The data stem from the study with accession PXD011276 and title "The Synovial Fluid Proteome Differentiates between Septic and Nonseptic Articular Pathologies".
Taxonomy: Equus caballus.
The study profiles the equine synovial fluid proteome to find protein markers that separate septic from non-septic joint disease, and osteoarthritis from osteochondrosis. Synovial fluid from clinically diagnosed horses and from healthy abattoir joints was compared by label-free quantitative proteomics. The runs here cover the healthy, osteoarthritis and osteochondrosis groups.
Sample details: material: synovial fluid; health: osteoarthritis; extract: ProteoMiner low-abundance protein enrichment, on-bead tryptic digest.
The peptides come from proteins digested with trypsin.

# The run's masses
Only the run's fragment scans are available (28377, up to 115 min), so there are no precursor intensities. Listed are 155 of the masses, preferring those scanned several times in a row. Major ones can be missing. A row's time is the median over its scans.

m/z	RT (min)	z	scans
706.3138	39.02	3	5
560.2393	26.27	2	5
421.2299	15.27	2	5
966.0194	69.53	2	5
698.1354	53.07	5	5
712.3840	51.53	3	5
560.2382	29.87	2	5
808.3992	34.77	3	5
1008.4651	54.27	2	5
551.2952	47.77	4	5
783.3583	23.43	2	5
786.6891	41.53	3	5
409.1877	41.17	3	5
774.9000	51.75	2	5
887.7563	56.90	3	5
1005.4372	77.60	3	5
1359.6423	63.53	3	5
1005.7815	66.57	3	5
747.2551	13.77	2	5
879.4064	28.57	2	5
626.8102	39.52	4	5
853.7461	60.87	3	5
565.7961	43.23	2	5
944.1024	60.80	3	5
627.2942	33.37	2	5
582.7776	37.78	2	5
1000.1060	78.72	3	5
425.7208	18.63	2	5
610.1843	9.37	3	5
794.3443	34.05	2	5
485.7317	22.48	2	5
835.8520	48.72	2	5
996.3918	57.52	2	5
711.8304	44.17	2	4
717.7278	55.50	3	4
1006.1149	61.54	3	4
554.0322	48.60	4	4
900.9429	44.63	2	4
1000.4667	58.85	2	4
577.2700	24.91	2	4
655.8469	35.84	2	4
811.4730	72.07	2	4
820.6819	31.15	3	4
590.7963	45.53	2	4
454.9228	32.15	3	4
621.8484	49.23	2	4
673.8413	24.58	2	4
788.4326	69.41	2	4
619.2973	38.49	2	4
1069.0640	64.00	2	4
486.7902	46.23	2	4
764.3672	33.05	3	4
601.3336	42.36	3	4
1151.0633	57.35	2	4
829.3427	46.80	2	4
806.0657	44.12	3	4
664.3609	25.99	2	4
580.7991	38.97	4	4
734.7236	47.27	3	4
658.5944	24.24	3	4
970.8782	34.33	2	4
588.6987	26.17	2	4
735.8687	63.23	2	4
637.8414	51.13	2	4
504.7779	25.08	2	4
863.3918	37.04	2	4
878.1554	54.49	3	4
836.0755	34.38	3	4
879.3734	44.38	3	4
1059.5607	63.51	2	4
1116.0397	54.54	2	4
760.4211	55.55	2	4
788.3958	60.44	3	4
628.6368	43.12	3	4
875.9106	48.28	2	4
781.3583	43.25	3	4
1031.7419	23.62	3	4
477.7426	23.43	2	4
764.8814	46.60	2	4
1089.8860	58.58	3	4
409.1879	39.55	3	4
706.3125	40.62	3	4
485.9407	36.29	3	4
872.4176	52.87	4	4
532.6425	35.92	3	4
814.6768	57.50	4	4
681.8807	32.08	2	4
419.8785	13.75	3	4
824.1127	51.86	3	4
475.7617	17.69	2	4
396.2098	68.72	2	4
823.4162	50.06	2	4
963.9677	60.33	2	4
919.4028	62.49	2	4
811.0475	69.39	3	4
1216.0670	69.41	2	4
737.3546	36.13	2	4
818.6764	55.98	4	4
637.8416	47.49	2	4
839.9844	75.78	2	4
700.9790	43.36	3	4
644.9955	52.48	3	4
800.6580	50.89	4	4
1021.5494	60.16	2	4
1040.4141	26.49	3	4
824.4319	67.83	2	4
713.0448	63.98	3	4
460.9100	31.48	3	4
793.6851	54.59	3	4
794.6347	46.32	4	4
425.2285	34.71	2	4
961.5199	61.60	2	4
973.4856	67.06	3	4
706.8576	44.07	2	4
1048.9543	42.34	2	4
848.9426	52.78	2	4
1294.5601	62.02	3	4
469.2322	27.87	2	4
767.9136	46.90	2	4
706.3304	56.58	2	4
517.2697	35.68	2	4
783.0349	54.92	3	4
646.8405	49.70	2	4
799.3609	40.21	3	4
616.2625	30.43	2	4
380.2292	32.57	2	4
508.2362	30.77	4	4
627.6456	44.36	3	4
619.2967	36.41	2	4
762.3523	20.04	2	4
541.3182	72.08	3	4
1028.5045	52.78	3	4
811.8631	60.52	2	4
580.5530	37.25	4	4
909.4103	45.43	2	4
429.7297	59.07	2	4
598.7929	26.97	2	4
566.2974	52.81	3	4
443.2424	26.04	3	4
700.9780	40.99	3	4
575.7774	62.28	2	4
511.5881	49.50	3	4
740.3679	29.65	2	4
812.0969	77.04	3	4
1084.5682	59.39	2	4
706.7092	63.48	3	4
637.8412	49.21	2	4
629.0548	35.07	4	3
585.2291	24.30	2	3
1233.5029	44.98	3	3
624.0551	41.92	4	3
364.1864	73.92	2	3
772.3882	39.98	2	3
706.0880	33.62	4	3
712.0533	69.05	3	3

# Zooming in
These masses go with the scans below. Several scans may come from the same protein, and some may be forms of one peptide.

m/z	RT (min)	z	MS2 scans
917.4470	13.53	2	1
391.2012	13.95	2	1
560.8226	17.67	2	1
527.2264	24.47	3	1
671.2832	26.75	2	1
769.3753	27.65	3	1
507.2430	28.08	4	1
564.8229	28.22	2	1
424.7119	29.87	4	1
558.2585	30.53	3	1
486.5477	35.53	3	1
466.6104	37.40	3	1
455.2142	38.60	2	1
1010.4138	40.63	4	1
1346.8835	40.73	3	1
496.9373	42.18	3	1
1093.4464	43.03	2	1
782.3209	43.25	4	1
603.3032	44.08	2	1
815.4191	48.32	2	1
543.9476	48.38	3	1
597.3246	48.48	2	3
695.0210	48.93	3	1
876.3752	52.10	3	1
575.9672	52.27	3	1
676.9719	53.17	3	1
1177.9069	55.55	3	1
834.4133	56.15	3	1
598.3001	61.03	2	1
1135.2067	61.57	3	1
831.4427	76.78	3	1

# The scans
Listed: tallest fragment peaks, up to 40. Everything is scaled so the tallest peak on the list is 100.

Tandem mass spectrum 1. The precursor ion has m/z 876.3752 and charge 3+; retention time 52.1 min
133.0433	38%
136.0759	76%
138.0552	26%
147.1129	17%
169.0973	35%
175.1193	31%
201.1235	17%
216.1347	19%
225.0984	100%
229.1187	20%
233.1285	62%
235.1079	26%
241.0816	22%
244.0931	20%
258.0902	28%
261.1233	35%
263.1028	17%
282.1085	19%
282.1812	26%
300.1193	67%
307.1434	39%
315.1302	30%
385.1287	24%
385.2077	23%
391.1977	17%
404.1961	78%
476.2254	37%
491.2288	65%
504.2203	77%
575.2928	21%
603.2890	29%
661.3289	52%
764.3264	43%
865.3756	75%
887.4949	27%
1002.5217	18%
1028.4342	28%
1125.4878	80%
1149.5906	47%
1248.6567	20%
Candidate peptides:
1. YAQDFGVVEEGC(+57.02)FPYTGTDSPC(+57.02)K | 0.90
Ion assignments:
imm(C(cam))	133.0433
imm(Y)	136.0759
y1	147.1129
b2	235.1079
DSP-H2O internal	282.1085
DSP internal	300.1193
y2	307.1434
AQD internal	315.1302
GVVE internal	385.2077
y3	404.1961
y4	491.2288
y7	764.3264
y8	865.3756
y9	1028.4342
y10	1125.4878

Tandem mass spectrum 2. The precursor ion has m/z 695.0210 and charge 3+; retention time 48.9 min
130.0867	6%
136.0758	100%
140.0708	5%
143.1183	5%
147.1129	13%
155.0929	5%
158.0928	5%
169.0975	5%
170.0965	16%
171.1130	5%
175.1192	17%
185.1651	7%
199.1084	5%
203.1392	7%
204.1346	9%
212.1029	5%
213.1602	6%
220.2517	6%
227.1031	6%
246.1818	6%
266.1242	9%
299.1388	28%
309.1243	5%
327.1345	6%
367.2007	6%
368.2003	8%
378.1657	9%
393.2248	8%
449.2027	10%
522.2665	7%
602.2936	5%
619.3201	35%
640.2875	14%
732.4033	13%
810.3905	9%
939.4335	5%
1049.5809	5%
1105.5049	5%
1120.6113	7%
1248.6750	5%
Candidate peptides:
1. YYNSAVHQAAFVLPEFAR | 0.99
Ion assignments:
imm(Y)	136.0758
AV-CO internal	143.1183
y1-NH3	158.0928
AV internal	171.1130
y1	175.1192
VL-CO internal	185.1651
PE-CO internal	199.1084
VL internal	213.1602
PE internal	227.1031
HQ internal	266.1242
a2	299.1388
b2-H2O	309.1243
b2	327.1345
y3	393.2248
y4	522.2665
y5-NH3	602.2936
y5	619.3201
y6	732.4033
y9	1049.5809
b10	1105.5049
y10	1120.6113
y11	1248.6750

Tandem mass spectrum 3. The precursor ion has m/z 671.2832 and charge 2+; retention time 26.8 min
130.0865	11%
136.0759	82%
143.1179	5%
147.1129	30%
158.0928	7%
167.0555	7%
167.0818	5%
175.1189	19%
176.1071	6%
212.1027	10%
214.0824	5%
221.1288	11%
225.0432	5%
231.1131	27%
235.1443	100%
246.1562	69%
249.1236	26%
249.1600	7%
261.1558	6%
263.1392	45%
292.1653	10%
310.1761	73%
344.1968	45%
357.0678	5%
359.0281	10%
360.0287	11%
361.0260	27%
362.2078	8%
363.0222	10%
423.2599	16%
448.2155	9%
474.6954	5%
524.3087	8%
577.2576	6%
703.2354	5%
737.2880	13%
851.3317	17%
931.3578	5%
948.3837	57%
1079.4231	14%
Candidate peptides:
1. YVMPNC(+57.02)ESDAR | 0.99
Ion assignments:
imm(Y)	136.0759
y1-NH3	158.0928
y1	175.1189
PN internal	212.1027
a2	235.1443
y2	246.1562
b2	263.1392
y4	448.2155
y8²⁺	474.6954
y5	577.2576
PNC(+57.02)ESD internal	703.2354
y6	737.2880
y7	851.3317
y8-NH3	931.3578
y8	948.3837
y9	1079.4231

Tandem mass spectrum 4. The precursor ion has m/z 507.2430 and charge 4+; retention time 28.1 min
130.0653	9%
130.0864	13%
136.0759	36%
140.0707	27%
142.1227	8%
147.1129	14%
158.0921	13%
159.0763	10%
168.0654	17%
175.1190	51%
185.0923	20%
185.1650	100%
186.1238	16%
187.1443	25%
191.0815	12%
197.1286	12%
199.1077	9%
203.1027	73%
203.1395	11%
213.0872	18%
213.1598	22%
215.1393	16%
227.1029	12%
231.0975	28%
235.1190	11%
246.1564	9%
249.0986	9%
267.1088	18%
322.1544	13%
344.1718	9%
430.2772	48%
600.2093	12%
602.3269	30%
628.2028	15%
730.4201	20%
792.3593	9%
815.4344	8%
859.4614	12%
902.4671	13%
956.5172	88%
Candidate peptides:
1. VLTEDDMEHPEKGDAIAR | 0.99
Ion assignments:
y1-NH3	158.0921
y1	175.1190
a2	185.1650
KG internal	186.1238
LT-CO internal	187.1443
LT-H2O internal	197.1286
PE-CO internal	199.1077
TE-CO internal	203.1027
TE-H2O internal	213.0872
b2	213.1598
LT internal	215.1393
PE internal	227.1029
TE internal	231.0975
HP internal	235.1190
y2	246.1564
EH-H2O internal	249.0986
EH internal	267.1088
y4	430.2772
y6	602.3269
y7	730.4201
y14²⁺	792.3593
y8	859.4614
y9	956.5172

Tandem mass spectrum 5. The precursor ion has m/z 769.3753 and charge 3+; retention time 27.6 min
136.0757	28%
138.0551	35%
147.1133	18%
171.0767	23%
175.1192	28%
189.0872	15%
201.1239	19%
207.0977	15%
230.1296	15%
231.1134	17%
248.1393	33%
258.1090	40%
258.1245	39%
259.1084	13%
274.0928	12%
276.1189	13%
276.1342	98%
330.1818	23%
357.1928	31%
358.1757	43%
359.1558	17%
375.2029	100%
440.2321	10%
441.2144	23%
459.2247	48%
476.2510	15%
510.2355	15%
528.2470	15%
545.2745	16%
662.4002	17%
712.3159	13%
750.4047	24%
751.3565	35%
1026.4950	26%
Candidate peptides: none found

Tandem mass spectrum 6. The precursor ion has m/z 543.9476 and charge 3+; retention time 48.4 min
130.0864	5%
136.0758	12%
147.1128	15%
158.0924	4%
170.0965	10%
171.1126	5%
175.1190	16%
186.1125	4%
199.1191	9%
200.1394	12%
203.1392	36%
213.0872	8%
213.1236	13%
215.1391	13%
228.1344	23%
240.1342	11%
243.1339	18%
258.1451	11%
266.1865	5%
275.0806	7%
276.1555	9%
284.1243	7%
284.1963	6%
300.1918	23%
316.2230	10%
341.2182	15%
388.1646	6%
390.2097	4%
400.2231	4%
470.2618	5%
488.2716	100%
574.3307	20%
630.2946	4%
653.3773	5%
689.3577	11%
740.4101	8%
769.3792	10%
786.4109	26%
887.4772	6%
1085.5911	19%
Candidate peptides:
1. LEIC(+57.02)NLTPDALQSR | 0.99
Ion assignments:
y1-NH3	158.0924
y1	175.1190
a2	215.1391
b2	243.1339
PDA internal	284.1243
IC(+57.02)N internal	388.1646
y3	390.2097
y5	574.3307
b5	630.2946
y6	689.3577
y7-NH3	769.3792
y7	786.4109

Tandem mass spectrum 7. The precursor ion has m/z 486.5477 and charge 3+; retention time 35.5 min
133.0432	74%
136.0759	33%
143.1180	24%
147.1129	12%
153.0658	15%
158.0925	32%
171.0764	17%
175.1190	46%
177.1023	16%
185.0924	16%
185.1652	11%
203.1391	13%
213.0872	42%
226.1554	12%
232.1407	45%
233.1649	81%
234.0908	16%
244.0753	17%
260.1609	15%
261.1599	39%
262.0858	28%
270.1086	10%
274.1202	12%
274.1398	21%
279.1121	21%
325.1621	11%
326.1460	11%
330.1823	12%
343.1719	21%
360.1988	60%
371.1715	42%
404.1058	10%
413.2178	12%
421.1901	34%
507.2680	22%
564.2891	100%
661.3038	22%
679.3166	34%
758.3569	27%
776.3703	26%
Candidate peptides:
1. FIC(+57.02)TC(+57.02)PDGFQGR | 0.99
Ion assignments:
imm(C(cam))	133.0432
y1-NH3	158.0925
y1	175.1190
PD-CO internal	185.0924
PD internal	213.0872
y2	232.1407
a2	233.1649
C(+57.02)T-CO internal	234.0908
C(+57.02)T-H2O internal	244.0753
b2	261.1599
C(+57.02)T internal	262.0858
PDG internal	270.1086
IC(+57.02) internal	274.1202
y3-NH3	343.1719
y3	360.1988
b3	421.1901
y4	507.2680
y5	564.2891
y6-H2O	661.3038
y6	679.3166
y7-H2O	758.3569
y7	776.3703

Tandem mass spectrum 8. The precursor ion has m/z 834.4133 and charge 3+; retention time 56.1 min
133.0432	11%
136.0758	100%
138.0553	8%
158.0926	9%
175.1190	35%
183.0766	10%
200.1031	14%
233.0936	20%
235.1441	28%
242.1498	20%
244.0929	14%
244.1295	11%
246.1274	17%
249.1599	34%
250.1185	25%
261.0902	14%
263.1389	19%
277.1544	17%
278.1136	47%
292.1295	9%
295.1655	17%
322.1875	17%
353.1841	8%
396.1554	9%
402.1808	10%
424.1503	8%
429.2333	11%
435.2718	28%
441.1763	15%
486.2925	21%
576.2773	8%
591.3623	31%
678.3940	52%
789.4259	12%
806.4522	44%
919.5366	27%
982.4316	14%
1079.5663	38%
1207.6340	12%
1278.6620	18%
Candidate peptides:
1. YLGQNYDQLQAQC(+57.02)LQSGVLFR | 0.99
Ion assignments:
imm(C(cam))	133.0432
imm(Y)	136.0758
y1-NH3	158.0926
y1	175.1190
QA internal	200.1031
QL internal	242.1498
DQ internal	244.0929
SGV internal	244.1295
a2	249.1599
NY-CO internal	250.1185
b2	277.1544
NY internal	278.1136
y2	322.1875
QC(+57.02)L internal	402.1808
y3	435.2718
b5	576.2773
y5	591.3623
y6	678.3940
y7-NH3	789.4259
y7	806.4522
y8	919.5366
b8	982.4316
y9	1079.5663
y10	1207.6340
y11	1278.6620

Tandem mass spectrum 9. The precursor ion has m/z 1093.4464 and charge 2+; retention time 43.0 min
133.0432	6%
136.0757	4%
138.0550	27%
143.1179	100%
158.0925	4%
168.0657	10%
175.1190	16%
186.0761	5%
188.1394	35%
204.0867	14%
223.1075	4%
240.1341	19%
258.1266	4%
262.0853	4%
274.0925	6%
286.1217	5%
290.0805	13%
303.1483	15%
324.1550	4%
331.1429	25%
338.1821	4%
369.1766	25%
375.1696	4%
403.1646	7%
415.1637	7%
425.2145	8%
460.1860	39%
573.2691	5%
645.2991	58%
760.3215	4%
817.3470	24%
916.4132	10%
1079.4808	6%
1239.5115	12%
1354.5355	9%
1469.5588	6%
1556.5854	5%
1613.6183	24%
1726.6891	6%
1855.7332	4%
Candidate peptides:
1. (+57.02)-LC(+57.02)EIGSDDC(+57.02)YVGDGYSYR | 0.85
Ion assignments:
imm(C(cam))	133.0432
imm(Y)	136.0757
a1	143.1179
y1-NH3	158.0925
y1	175.1190
C(+57.02)E-CO internal	262.0853
C(+57.02)E internal	290.0805
a2	303.1483
b2	331.1429
y2	338.1821
C(+57.02)EI internal	403.1646
y3	425.2145
b3	460.1860
b4	573.2691
y5	645.2991
y6	760.3215
y7	817.3470
y8	916.4132
y9	1079.4808
y10	1239.5115
y11	1354.5355
y12	1469.5588
y13	1556.5854
y14	1613.6183
y15	1726.6891
y16	1855.7332

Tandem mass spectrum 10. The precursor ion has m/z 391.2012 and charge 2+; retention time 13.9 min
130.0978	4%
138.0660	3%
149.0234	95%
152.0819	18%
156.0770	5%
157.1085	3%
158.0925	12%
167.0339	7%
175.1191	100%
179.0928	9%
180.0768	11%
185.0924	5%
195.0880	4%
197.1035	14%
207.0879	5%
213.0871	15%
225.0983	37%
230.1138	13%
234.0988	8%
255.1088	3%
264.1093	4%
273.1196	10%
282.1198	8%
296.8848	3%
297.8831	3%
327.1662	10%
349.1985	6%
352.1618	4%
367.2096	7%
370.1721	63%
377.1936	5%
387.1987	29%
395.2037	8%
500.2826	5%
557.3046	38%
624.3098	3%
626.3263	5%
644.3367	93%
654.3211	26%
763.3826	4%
Candidate peptides:
1. HSGIPDR | 0.99
Ion assignments:
y1-H2O	157.1085
y1-NH3	158.0925
y1	175.1191
PD-CO internal	185.0924
a2	197.1035
b2-H2O	207.0879
PD internal	213.0871
b2	225.0983
b3-H2O	264.1093
y2-NH3	273.1196
b3	282.1198
a4	367.2096
y3-NH3	370.1721
b4-H2O	377.1936
y3	387.1987
b4	395.2037
y4	500.2826
y5	557.3046
y6-H2O	626.3263
y6	644.3367

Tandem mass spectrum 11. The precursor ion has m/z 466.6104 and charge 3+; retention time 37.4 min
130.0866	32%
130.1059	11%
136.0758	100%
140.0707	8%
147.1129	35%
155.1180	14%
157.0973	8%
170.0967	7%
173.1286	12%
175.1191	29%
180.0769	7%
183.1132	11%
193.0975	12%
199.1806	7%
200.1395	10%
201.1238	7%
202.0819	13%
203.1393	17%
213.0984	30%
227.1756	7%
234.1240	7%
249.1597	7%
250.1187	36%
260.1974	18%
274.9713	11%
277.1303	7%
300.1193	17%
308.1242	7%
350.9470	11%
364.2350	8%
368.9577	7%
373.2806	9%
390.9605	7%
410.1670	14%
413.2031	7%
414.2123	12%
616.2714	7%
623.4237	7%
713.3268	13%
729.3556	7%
Candidate peptides:
1. KAPSDLYHIILK | 0.75
Ion assignments:
y1-NH3	130.0866
imm(Y)	136.0758
y1	147.1129
b2-NH3	183.1132
b2	200.1395
y2	260.1974
PSD internal	300.1193
HII internal	364.2350
y3	373.2806
PSDL internal	413.2031
LYH internal	414.2123
y5	623.4237
PSDLYH internal	713.3268

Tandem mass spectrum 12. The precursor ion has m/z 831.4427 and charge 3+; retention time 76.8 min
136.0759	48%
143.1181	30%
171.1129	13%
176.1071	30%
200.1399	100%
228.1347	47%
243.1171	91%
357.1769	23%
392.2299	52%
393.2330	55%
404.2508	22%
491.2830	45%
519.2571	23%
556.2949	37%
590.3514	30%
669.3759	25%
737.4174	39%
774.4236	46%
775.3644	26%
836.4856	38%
Candidate peptides:
1. NLQELLELDSSSSLC(+57.02)VLVSTVGK via the M+1 peak | 0.55
Ion assignments:
a2	200.1399
b2	228.1347
y4	404.2508
y5	491.2830
y6	590.3514

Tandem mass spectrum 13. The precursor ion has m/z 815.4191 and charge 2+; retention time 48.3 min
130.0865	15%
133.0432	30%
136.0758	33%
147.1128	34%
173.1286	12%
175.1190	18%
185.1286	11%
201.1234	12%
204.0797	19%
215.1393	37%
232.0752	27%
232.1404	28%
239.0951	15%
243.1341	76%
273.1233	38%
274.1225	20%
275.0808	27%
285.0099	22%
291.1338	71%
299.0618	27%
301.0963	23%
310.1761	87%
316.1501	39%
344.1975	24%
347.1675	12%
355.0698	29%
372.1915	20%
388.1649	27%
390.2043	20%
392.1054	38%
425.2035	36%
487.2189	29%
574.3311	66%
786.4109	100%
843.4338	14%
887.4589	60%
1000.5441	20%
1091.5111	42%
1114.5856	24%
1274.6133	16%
Same neutral mass as scan 6, at another charge and at about the same time. Recurring here: scan 6's b2, y1, y5 and y7.
Candidate peptides:
1. LEIC(+57.02)NLTPDALQSR | 0.99
Ion assignments:
imm(C(cam))	133.0432
y1	175.1190
a2	215.1393
b2	243.1341
IC(+57.02)N internal	388.1649
y5	574.3311
y7	786.4109
y8	887.4589
y9	1000.5441
y10	1114.5856
y11	1274.6133

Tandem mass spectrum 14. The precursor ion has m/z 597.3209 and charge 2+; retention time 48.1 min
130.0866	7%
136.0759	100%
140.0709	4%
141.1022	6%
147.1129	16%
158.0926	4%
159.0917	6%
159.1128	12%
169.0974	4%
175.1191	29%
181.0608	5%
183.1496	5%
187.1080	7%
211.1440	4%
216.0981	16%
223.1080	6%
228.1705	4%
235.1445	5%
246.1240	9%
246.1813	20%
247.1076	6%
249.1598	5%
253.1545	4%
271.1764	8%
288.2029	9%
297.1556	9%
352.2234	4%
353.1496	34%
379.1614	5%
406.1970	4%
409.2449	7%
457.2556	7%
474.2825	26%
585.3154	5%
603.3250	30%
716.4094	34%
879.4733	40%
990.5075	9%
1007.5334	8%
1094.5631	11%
Candidate peptides:
1. VSQYIEWLR | 0.99
Ion assignments:
imm(Y)	136.0759
y1-NH3	158.0926
imm(W)	159.0917
a2	159.1128
b2-H2O	169.0974
y1	175.1191
b2	187.1080
SQ internal	216.0981
y2-NH3	271.1764
y2	288.2029
b3-H2O	297.1556
SQY internal	379.1614
YIE internal	406.1970
y3-NH3	457.2556
y3	474.2825
y4-H2O	585.3154
y4	603.3250
y5	716.4094
y6	879.4733
y7-NH3	990.5075
y7	1007.5334
y8	1094.5631

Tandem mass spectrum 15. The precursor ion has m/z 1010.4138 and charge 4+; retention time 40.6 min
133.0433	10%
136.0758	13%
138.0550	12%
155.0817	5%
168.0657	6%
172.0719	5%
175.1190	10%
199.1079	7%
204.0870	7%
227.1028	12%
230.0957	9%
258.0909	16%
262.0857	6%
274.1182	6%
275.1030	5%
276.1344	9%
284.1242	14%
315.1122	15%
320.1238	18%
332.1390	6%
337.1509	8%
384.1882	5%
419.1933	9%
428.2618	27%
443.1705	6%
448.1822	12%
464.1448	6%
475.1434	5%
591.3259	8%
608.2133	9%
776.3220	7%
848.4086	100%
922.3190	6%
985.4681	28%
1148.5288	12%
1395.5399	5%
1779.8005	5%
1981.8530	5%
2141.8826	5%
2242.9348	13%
Candidate peptides:
1. DGFQC(+57.02)GPC(+57.02)PEGYTGNGVTC(+57.02)SDVDEC(+57.02)KYHPC(+57.02)YPGVR | 0.90
Ion assignments:
imm(C(cam))	133.0433
imm(Y)	136.0758
GP internal	155.0817
GN internal	172.0719
y1	175.1190
PE-CO internal	199.1079
PE internal	227.1028
PC(+57.02)-CO internal	230.0957
PC(+57.02) internal	258.0909
TC(+57.02) internal	262.0857
FQ internal	276.1344
PEG internal	284.1242
C(+57.02)GP internal	315.1122
b3	320.1238
y4	428.2618
QC(+57.02)GP internal	443.1705
b4	448.1822
TC(+57.02)SD internal	464.1448
C(+57.02)GPC(+57.02) internal	475.1434
y5	591.3259
b5	608.2133
y7	848.4086
b8	922.3190
y8	985.4681
y9	1148.5288
y14	1779.8005
y16	1981.8530
y17	2141.8826
y18	2242.9348

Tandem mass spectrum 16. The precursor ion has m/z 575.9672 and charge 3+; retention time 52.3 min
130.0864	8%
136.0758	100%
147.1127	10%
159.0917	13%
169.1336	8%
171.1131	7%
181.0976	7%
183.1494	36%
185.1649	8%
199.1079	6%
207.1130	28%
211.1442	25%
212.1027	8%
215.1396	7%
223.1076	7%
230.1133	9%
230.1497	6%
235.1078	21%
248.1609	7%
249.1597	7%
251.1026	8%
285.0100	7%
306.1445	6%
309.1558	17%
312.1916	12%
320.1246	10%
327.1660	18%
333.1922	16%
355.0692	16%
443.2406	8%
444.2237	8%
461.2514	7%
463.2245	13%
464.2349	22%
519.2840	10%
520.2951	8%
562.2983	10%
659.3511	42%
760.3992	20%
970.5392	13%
Candidate peptides:
1. YAASSYLPLTPTQWK | 0.99
Ion assignments:
y1-NH3	130.0864
imm(Y)	136.0758
y1	147.1127
imm(W)	159.0917
TP-CO internal	171.1131
TP-H2O internal	181.0976
LP-CO internal	183.1494
TP internal	199.1079
a2	207.1130
LP internal	211.1442
TQ-H2O internal	212.1027
LT internal	215.1396
SY-CO internal	223.1076
TQ internal	230.1133
b2	235.1078
SY internal	251.1026
b3	306.1445
PTQ-H2O internal	309.1558
PLT internal	312.1916
PTQ internal	327.1660
y2	333.1922
y3-H2O	443.2406
y3-NH3	444.2237
y3	461.2514
y4	562.2983
y5	659.3511
y6	760.3992
y8	970.5392

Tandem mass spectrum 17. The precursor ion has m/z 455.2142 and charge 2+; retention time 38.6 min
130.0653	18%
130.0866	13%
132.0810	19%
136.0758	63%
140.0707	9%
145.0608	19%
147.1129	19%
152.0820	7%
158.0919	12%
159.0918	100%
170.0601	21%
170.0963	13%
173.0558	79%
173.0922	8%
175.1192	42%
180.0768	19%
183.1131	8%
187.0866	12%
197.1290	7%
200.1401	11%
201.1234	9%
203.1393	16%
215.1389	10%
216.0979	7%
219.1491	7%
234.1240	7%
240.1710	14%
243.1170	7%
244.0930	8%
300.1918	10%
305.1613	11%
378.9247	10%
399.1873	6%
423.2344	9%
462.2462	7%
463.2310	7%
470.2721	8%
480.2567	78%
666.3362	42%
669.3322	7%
Candidate peptides:
1. DGAWGTFR | 0.99
Ion assignments:
a2	145.0608
y1-NH3	158.0919
imm(W)	159.0918
b2	173.0558
y1	175.1192
a3	216.0979
b3	244.0930
y2-NH3	305.1613
y3	423.2344
y4-H2O	462.2462
y4-NH3	463.2310
y4	480.2567
y5	666.3362

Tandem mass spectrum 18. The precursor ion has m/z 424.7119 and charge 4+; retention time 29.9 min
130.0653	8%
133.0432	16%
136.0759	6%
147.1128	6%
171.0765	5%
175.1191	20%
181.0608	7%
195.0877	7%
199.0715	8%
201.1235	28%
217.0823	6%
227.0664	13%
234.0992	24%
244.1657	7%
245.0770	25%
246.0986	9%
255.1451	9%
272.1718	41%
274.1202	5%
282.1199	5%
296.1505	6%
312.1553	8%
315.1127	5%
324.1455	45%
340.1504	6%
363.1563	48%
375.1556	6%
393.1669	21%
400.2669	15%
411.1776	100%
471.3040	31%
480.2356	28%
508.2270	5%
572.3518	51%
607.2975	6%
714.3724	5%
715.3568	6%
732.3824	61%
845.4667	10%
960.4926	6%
Candidate peptides:
1. HWSPVEDIC(+57.02)TAKPR | 0.99
Ion assignments:
imm(C(cam))	133.0432
y1	175.1191
ED-CO internal	217.0823
ED-H2O internal	227.0664
ED internal	245.0770
y2-NH3	255.1451
y2	272.1718
WS internal	274.1202
a2	296.1505
b2	324.1455
b3-H2O	393.1669
y3	400.2669
b3	411.1776
y4	471.3040
a4	480.2356
b4	508.2270
y5	572.3518
b5	607.2975
y6-H2O	714.3724
y6-NH3	715.3568
y6	732.3824
y7	845.4667
y8	960.4926

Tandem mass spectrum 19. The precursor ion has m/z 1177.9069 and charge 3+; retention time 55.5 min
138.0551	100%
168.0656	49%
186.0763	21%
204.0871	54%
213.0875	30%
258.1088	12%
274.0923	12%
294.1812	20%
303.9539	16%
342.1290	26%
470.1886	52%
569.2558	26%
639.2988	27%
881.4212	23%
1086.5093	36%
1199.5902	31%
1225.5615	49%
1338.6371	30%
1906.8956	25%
Candidate peptides:
1. KAGTQELDDQIQANLPDEQVLSEQEIDETFK | 0.90
Ion assignments:
y2	294.1812
PDE internal	342.1290
PDEQ internal	470.1886
PDEQV internal	569.2558
y5	639.2988
y7	881.4212
b10	1086.5093
b11	1199.5902
y10	1225.5615
y11	1338.6371
y16	1906.8956

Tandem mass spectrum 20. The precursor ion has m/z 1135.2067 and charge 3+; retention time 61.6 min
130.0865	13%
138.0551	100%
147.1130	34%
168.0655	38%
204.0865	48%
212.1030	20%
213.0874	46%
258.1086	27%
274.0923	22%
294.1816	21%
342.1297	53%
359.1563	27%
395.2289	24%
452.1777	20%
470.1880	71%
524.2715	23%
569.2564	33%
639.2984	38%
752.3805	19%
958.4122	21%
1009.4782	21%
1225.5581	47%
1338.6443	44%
Relative to scan 19, this peptide measures about 128.10 Da lighter. The peaks in common include scan 19's y2, y5, y10 and y11. Moved by the same mass: that scan's b10 to 958.4122 (b9 here).
Candidate peptides:
1. AGTQELDDQIQANLPDEQVLSEQEIDETFK | 0.90
Ion assignments:
y1-NH3	130.0865
y1	147.1130
b3-H2O	212.1030
PD internal	213.0874
QE internal	258.1086
y2	294.1816
PDE internal	342.1297
TQE internal	359.1563
y3	395.2289
b5-NH3	470.1880
y4	524.2715
PDEQV internal	569.2564
y5	639.2984
y6	752.3805
b9	958.4122
y8	1009.4782
y10	1225.5581
y11	1338.6443

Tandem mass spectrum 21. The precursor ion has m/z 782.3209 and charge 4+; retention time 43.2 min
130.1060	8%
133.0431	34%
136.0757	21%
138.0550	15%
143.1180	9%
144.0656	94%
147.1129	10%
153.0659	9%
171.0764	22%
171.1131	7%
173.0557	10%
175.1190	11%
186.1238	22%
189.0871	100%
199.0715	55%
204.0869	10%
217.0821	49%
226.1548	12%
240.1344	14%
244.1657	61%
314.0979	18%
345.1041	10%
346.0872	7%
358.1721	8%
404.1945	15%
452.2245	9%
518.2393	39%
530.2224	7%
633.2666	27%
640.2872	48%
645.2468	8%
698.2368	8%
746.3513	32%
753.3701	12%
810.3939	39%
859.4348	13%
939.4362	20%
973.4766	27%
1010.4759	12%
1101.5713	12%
Candidate peptides:
1. DTDGDGKGDAC(+57.02)DDDMDGDGIKNILDNC(+57.02)PK | 0.90
Ion assignments:
imm(C(cam))	133.0431
GI-CO internal	143.1180
y1	147.1129
GI internal	171.1131
DG internal	173.0557
GK internal	186.1238
a2	189.0871
b2-H2O	199.0715
b2	217.0821
y2-H2O	226.1548
y2	244.1657
b3-H2O	314.0979
DGDG internal	345.1041
DDD internal	346.0872
GDGK internal	358.1721
y3	404.1945
y4	518.2393
y5	633.2666
y6	746.3513
y7	859.4348
y8	973.4766
y9	1101.5713
Apparently also in the isolation window: EKLVEC(+57.02)LEGNC(+57.02)AEGLGMNYR [z=3] - y1 175.1190, y3 452.2245, y5 640.2872, y6 753.3701, y7 810.3939, y8 939.4362, y9 1010.4759

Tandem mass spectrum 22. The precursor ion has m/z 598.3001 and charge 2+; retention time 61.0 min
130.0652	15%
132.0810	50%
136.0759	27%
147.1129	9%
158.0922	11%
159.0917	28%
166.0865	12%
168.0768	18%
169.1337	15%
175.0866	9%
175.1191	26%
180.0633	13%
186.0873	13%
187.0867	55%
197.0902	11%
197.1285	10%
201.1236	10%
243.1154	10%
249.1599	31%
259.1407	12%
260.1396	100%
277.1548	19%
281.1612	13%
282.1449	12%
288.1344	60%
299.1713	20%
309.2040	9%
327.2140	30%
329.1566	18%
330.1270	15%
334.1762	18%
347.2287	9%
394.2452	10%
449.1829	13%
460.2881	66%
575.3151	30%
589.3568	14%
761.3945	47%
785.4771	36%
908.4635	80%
Candidate peptides:
1. TWFWDLATR | 0.99
Ion assignments:
y1-NH3	158.0922
imm(W)	159.0917
y1	175.1191
y2-NH3	259.1407
a2	260.1396
b2	288.1344
FWD internal	449.1829
y4	460.2881
y5	575.3151
y6	761.3945
y7	908.4635
Apparently also in the isolation window: QGLLPVLESLK [z=2] - y1 147.1129, b2 186.0873, b3 299.1713, y3 347.2287, y5 589.3568, y7 785.4771

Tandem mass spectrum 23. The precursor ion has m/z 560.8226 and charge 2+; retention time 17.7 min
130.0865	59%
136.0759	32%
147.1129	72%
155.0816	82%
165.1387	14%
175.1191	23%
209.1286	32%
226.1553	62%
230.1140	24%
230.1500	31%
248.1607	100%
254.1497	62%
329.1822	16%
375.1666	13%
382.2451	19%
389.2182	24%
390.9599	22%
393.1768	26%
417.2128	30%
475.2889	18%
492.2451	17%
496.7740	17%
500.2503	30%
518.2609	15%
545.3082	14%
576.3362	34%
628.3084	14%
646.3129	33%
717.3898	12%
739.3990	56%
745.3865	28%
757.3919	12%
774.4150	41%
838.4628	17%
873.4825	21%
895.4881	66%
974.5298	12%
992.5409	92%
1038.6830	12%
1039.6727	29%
Candidate peptides:
1. KPGVYTQVTK | 0.99
Ion assignments:
y1-NH3	130.0865
imm(Y)	136.0759
y1	147.1129
PG internal	155.0816
b2-NH3	209.1286
b2	226.1553
TQ internal	230.1140
y2-H2O	230.1500
y2	248.1607
PGV internal	254.1497
TQV internal	329.1822
YTQ-H2O internal	375.1666
b4	382.2451
YTQ internal	393.1768
PGVY internal	417.2128
y4	475.2889
VYTQ internal	492.2451
y9²⁺	496.7740
PGVYT internal	518.2609
b5	545.3082
y5	576.3362
y6	739.3990
b7-NH3	757.3919
b7	774.4150
y7	838.4628
b8	873.4825
y8	895.4881
b9	974.5298
y9	992.5409

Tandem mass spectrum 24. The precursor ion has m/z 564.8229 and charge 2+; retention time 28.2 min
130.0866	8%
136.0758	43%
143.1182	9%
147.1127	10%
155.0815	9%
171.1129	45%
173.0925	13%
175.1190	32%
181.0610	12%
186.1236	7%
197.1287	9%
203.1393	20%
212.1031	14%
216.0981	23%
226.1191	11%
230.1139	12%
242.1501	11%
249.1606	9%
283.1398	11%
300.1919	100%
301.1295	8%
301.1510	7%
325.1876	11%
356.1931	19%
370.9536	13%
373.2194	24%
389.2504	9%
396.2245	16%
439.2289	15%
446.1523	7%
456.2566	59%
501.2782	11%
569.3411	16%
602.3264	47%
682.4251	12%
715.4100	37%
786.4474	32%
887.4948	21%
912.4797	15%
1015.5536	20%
Candidate peptides:
1. LGATALTQPTR | 0.99
Ion assignments:
a2	143.1182
AT-H2O internal	155.0815
b2	171.1129
AT internal	173.0925
y1	175.1190
TQ-H2O internal	212.1031
QP internal	226.1191
TQ internal	230.1139
b3	242.1501
GATA internal	301.1510
b4-H2O	325.1876
y3-NH3	356.1931
y3	373.2194
b5-H2O	396.2245
y4	501.2782
y5	602.3264
y6	715.4100
y7	786.4474
y8	887.4948
y10	1015.5536

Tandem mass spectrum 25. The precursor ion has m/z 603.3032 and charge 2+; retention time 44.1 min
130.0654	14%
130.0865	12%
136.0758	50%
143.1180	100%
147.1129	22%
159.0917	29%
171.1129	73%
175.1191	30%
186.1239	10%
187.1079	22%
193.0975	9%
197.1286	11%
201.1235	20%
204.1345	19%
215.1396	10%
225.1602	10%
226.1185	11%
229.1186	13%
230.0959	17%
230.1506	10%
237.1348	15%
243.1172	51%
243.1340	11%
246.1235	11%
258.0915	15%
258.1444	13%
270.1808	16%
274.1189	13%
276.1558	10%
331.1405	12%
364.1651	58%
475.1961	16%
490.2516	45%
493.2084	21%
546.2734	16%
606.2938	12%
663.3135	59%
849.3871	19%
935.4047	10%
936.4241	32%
Candidate peptides:
1. GIVSWGLEC(+57.02)GK | 0.99
Ion assignments:
y1-NH3	130.0865
a2	143.1180
y1	147.1129
imm(W)	159.0917
b2	171.1129
y2-H2O	186.1239
y2-NH3	187.1079
y2	204.1345
LE-CO internal	215.1396
LE internal	243.1340
SW-CO internal	246.1235
b3	270.1808
SW internal	274.1189
SWG internal	331.1405
y3	364.1651
y4-H2O	475.1961
y4	493.2084
y5	606.2938
y6	663.3135
y7	849.3871
y8	936.4241

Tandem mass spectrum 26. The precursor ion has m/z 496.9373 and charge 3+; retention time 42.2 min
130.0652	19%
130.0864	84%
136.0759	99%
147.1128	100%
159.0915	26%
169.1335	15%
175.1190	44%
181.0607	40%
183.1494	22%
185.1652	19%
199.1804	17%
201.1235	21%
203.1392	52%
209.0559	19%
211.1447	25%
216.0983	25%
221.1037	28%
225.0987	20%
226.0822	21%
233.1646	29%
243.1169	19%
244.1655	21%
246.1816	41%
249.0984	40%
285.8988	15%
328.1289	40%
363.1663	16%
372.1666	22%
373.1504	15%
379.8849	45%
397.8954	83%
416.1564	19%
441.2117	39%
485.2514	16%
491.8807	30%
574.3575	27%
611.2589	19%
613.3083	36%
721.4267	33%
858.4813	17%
Candidate peptides:
1. QNFIQHFSQIVK | 0.99
Ion assignments:
y1-NH3	130.0864
y1	147.1128
b2-H2O	225.0987
b2-NH3	226.0822
y4²⁺	244.1655
y2	246.1816
FSQ internal	363.1663
b3-H2O	372.1666
b3-NH3	373.1504
b4-H2O	485.2514
y5	574.3575
b5-H2O	613.3083
y6	721.4267
y7	858.4813

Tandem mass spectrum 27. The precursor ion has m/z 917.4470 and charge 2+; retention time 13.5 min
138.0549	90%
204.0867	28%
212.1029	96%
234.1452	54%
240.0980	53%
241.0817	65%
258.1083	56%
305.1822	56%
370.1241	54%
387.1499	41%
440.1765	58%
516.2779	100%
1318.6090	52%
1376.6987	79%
Candidate peptides:
1. QEEAPGHRPTTNPNASK | 0.90
Ion assignments:
NP internal	212.1029
y2	234.1452
b2-H2O	240.0980
b2-NH3	241.0817
b2	258.1083
y3	305.1822
b3-NH3	370.1241
b3	387.1499
b4-H2O	440.1765
y5	516.2779
b12	1318.6090
y13	1376.6987

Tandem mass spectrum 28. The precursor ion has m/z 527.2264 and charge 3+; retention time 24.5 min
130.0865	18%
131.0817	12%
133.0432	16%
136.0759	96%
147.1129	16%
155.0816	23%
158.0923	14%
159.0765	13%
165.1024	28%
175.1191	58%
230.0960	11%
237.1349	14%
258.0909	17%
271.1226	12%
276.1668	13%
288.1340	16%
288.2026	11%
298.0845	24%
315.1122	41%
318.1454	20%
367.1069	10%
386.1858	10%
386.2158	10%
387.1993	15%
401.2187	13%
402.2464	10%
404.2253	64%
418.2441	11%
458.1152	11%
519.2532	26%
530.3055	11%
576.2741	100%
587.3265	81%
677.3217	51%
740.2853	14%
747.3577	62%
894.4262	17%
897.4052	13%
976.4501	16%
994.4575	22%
Candidate peptides:
1. C(+39.99)GPC(+57.02)KPGYTGDQTR | 0.70
Ion assignments:
TG-CO internal	131.0817
imm(C(cam))	133.0432
imm(Y)	136.0759
GP internal	155.0816
y1-NH3	158.0923
TG internal	159.0765
y1	175.1191
PC(+57.02)-CO internal	230.0960
PC(+57.02) internal	258.0909
y2	276.1668
b3	298.0845
GPC(+57.02) internal	315.1122
PGY internal	318.1454
PC(+57.02)K internal	386.1858
y3-H2O	386.2158
y3-NH3	387.1993
y3	404.2253
b4	458.1152
y4	519.2532
y5	576.2741
y6	677.3217
b7	740.2853
y8	897.4052
y9-H2O	976.4501
y9	994.4575

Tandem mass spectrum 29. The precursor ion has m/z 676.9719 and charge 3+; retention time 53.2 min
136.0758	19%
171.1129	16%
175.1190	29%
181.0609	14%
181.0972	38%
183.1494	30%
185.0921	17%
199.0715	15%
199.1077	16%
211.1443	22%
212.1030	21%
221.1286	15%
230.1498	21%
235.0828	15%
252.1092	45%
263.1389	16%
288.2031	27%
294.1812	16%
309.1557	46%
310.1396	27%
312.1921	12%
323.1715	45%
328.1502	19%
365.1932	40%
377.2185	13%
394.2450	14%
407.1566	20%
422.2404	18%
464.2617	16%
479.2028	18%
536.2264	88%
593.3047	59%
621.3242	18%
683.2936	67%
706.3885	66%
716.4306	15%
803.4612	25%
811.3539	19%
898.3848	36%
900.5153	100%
Candidate peptides:
1. EDPTEPLTTFSQFGSC(+57.02)GR | 0.90
Ion assignments:
y1	175.1190
PLT-H2O internal	294.1812
PTE-H2O internal	310.1396
PLT internal	312.1921
PTE internal	328.1502
y4	479.2028
y5	536.2264
y6	683.2936
y7	811.3539
y8	898.3848
Apparently also in the isolation window: NHLVEIPPNLPSSLVELR [z=3] - b2 252.1092, y2 288.2031, b3 365.1932, b4 464.2617, b5 593.3047, b6 706.3885, y6 716.4306, y7 803.4612, y8 900.5153

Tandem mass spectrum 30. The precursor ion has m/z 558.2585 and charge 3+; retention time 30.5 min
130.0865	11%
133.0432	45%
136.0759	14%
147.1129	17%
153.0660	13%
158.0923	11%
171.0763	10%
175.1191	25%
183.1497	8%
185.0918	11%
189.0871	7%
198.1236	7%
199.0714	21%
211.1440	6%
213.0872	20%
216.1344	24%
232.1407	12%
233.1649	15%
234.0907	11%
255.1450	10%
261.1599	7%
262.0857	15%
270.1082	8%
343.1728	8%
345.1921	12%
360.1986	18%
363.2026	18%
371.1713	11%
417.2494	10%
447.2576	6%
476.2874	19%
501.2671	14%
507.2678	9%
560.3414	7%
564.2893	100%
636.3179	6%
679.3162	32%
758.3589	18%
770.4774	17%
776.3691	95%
Against scan 7, the neutral mass is about 215.13 Da heavier. Shared peaks include scan 7's y1, y2, y3, y4, y5, y6 and y7. Shifted by that mass: scan 7's b2 to 476.2874 (b4 here), b3 to 636.3179 (b5 here).
Candidate peptides:
1. SKFIC(+57.02)TC(+57.02)PDGFQGR | 0.99
Ion assignments:
imm(C(cam))	133.0432
y1-NH3	158.0923
y1	175.1191
PD-CO internal	185.0918
b2-H2O	198.1236
PD internal	213.0872
b2	216.1344
y2	232.1407
FI-CO internal	233.1649
C(+57.02)T-CO internal	234.0907
FI internal	261.1599
C(+57.02)T internal	262.0857
PDG internal	270.1082
y3-NH3	343.1728
b3-H2O	345.1921
y3	360.1986
b3	363.2026
b4	476.2874
y4	507.2678
y5	564.2893
b5	636.3179
y6	679.3162
y7-H2O	758.3589
y7	776.3691

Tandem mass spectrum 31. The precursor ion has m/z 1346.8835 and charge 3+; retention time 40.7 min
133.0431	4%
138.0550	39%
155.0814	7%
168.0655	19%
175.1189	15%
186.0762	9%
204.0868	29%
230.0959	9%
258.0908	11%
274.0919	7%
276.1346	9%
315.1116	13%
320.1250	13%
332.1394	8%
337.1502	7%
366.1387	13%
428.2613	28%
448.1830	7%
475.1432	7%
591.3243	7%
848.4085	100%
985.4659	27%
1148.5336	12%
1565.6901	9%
The same neutral mass as scan 15, in a different charge state and at about the same time. Recurring here: scan 15's b3, b4, y1, y4, y5, y7, y8 and y9.
Candidate peptides:
1. DGFQC(+57.02)GPC(+57.02)PEGYTGNGVTC(+57.02)SDVDEC(+57.02)KYHPC(+57.02)YPGVR | 0.90
Ion assignments:
imm(C(cam))	133.0431
GP internal	155.0814
y1	175.1189
PC(+57.02)-CO internal	230.0959
PC(+57.02) internal	258.0908
FQ internal	276.1346
C(+57.02)GP internal	315.1116
b3	320.1250
y4	428.2613
b4	448.1830
C(+57.02)GPC(+57.02) internal	475.1432
y5	591.3243
y7	848.4085
y8	985.4659
y9	1148.5336
y12	1565.6901

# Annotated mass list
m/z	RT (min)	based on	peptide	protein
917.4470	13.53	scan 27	QEEAPGHRPTTNPNASK	CSRP1
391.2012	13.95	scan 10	HSGIPDR	a variant or close relative of IGL
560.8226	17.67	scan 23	KPGVYTQVTK	HABP2
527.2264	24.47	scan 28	C(+39.99)GPC(+57.02)KPGYTGDQTR (uncertain)	THBS4, if the peptide is right
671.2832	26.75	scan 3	YVMPNC(+57.02)ESDAR	SMOC1
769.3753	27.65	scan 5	unknown	-
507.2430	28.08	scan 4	VLTEDDMEHPEKGDAIAR	FDPS
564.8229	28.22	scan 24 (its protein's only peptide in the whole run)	LGATALTQPTR	COL16A1 (rests on one peptide)
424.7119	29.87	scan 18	HWSPVEDIC(+57.02)TAKPR	SERPINC1
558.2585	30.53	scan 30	SKFIC(+57.02)TC(+57.02)PDGFQGR	HABP2
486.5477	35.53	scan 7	FIC(+57.02)TC(+57.02)PDGFQGR	HABP2
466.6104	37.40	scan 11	KAPSDLYHIILK (uncertain)	CAPN1, if the peptide is right
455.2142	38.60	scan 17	DGAWGTFR	FASN
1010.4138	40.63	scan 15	DGFQC(+57.02)GPC(+57.02)PEGYTGNGVTC(+57.02)SDVDEC(+57.02)KYHPC(+57.02)YPGVR	THBS4
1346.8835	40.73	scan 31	DGFQC(+57.02)GPC(+57.02)PEGYTGNGVTC(+57.02)SDVDEC(+57.02)KYHPC(+57.02)YPGVR	THBS4
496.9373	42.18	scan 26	QNFIQHFSQIVK	FDPS
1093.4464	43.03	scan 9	(+57.02)-LC(+57.02)EIGSDDC(+57.02)YVGDGYSYR	HABP2
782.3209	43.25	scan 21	DTDGDGKGDAC(+57.02)DDDMDGDGIKNILDNC(+57.02)PK	THBS4
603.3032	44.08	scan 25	GIVSWGLEC(+57.02)GK	HABP2
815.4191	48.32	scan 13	LEIC(+57.02)NLTPDALQSR	CAPN1
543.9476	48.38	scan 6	LEIC(+57.02)NLTPDALQSR	CAPN1
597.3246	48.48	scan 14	VSQYIEWLR	Coagulation factor VII (F7ABW7)
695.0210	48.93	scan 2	YYNSAVHQAAFVLPEFAR	SRM
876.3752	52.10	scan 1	YAQDFGVVEEGC(+57.02)FPYTGTDSPC(+57.02)K	CTSC
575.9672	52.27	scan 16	YAASSYLPLTPTQWK	IGL
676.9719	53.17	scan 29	EDPTEPLTTFSQFGSC(+57.02)GR	HABP2
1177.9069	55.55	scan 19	KAGTQELDDQIQANLPDEQVLSEQEIDETFK	CAPN1
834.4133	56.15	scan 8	YLGQNYDQLQAQC(+57.02)LQSGVLFR	CAPN1
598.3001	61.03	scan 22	TWFWDLATR	HPX
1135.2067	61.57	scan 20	AGTQELDDQIQANLPDEQVLSEQEIDETFK	CAPN1
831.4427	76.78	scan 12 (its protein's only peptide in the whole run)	NLQELLELDSSSSLC(+57.02)VLVSTVGK via the M+1 peak (uncertain)	CEP70, if the peptide is right (rests on one peptide)

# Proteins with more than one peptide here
- Scans 4 and 26: 2 peptides of Farnesyl pyrophosphate synthase (FDPS, A0A3Q2L3W8). These scans cover residues 82-111 of its 420 residues.
- Scans 6, 8, 13, 19 and 20: 4 peptides of Calpain-1 catalytic subunit (CAPN1, A0A9L0T9Z7). These scans cover residues 51-71, 362-375 and 533-563 of its 729 residues. Scan 11 may belong here too.
- Scans 7, 9, 23, 25, 29 and 30: 6 peptides of Factor VII-activating protease (HABP2, A0A5F5PJC3). These scans cover residues 131-162, 245-262 and 484-504 of its 519 residues.
- Scans 10 and 16: 2 peptides of Immmunoglobulin lambda light chain variable region (IGL, A0A0A1E6G5) or of its close relatives.
- Scans 15, 21 and 31: 2 peptides of Thrombospondin-4 (THBS4, F7E0P3). These scans cover residues 306-340 and 556-584 of its 961 residues. Scan 28 may belong here too.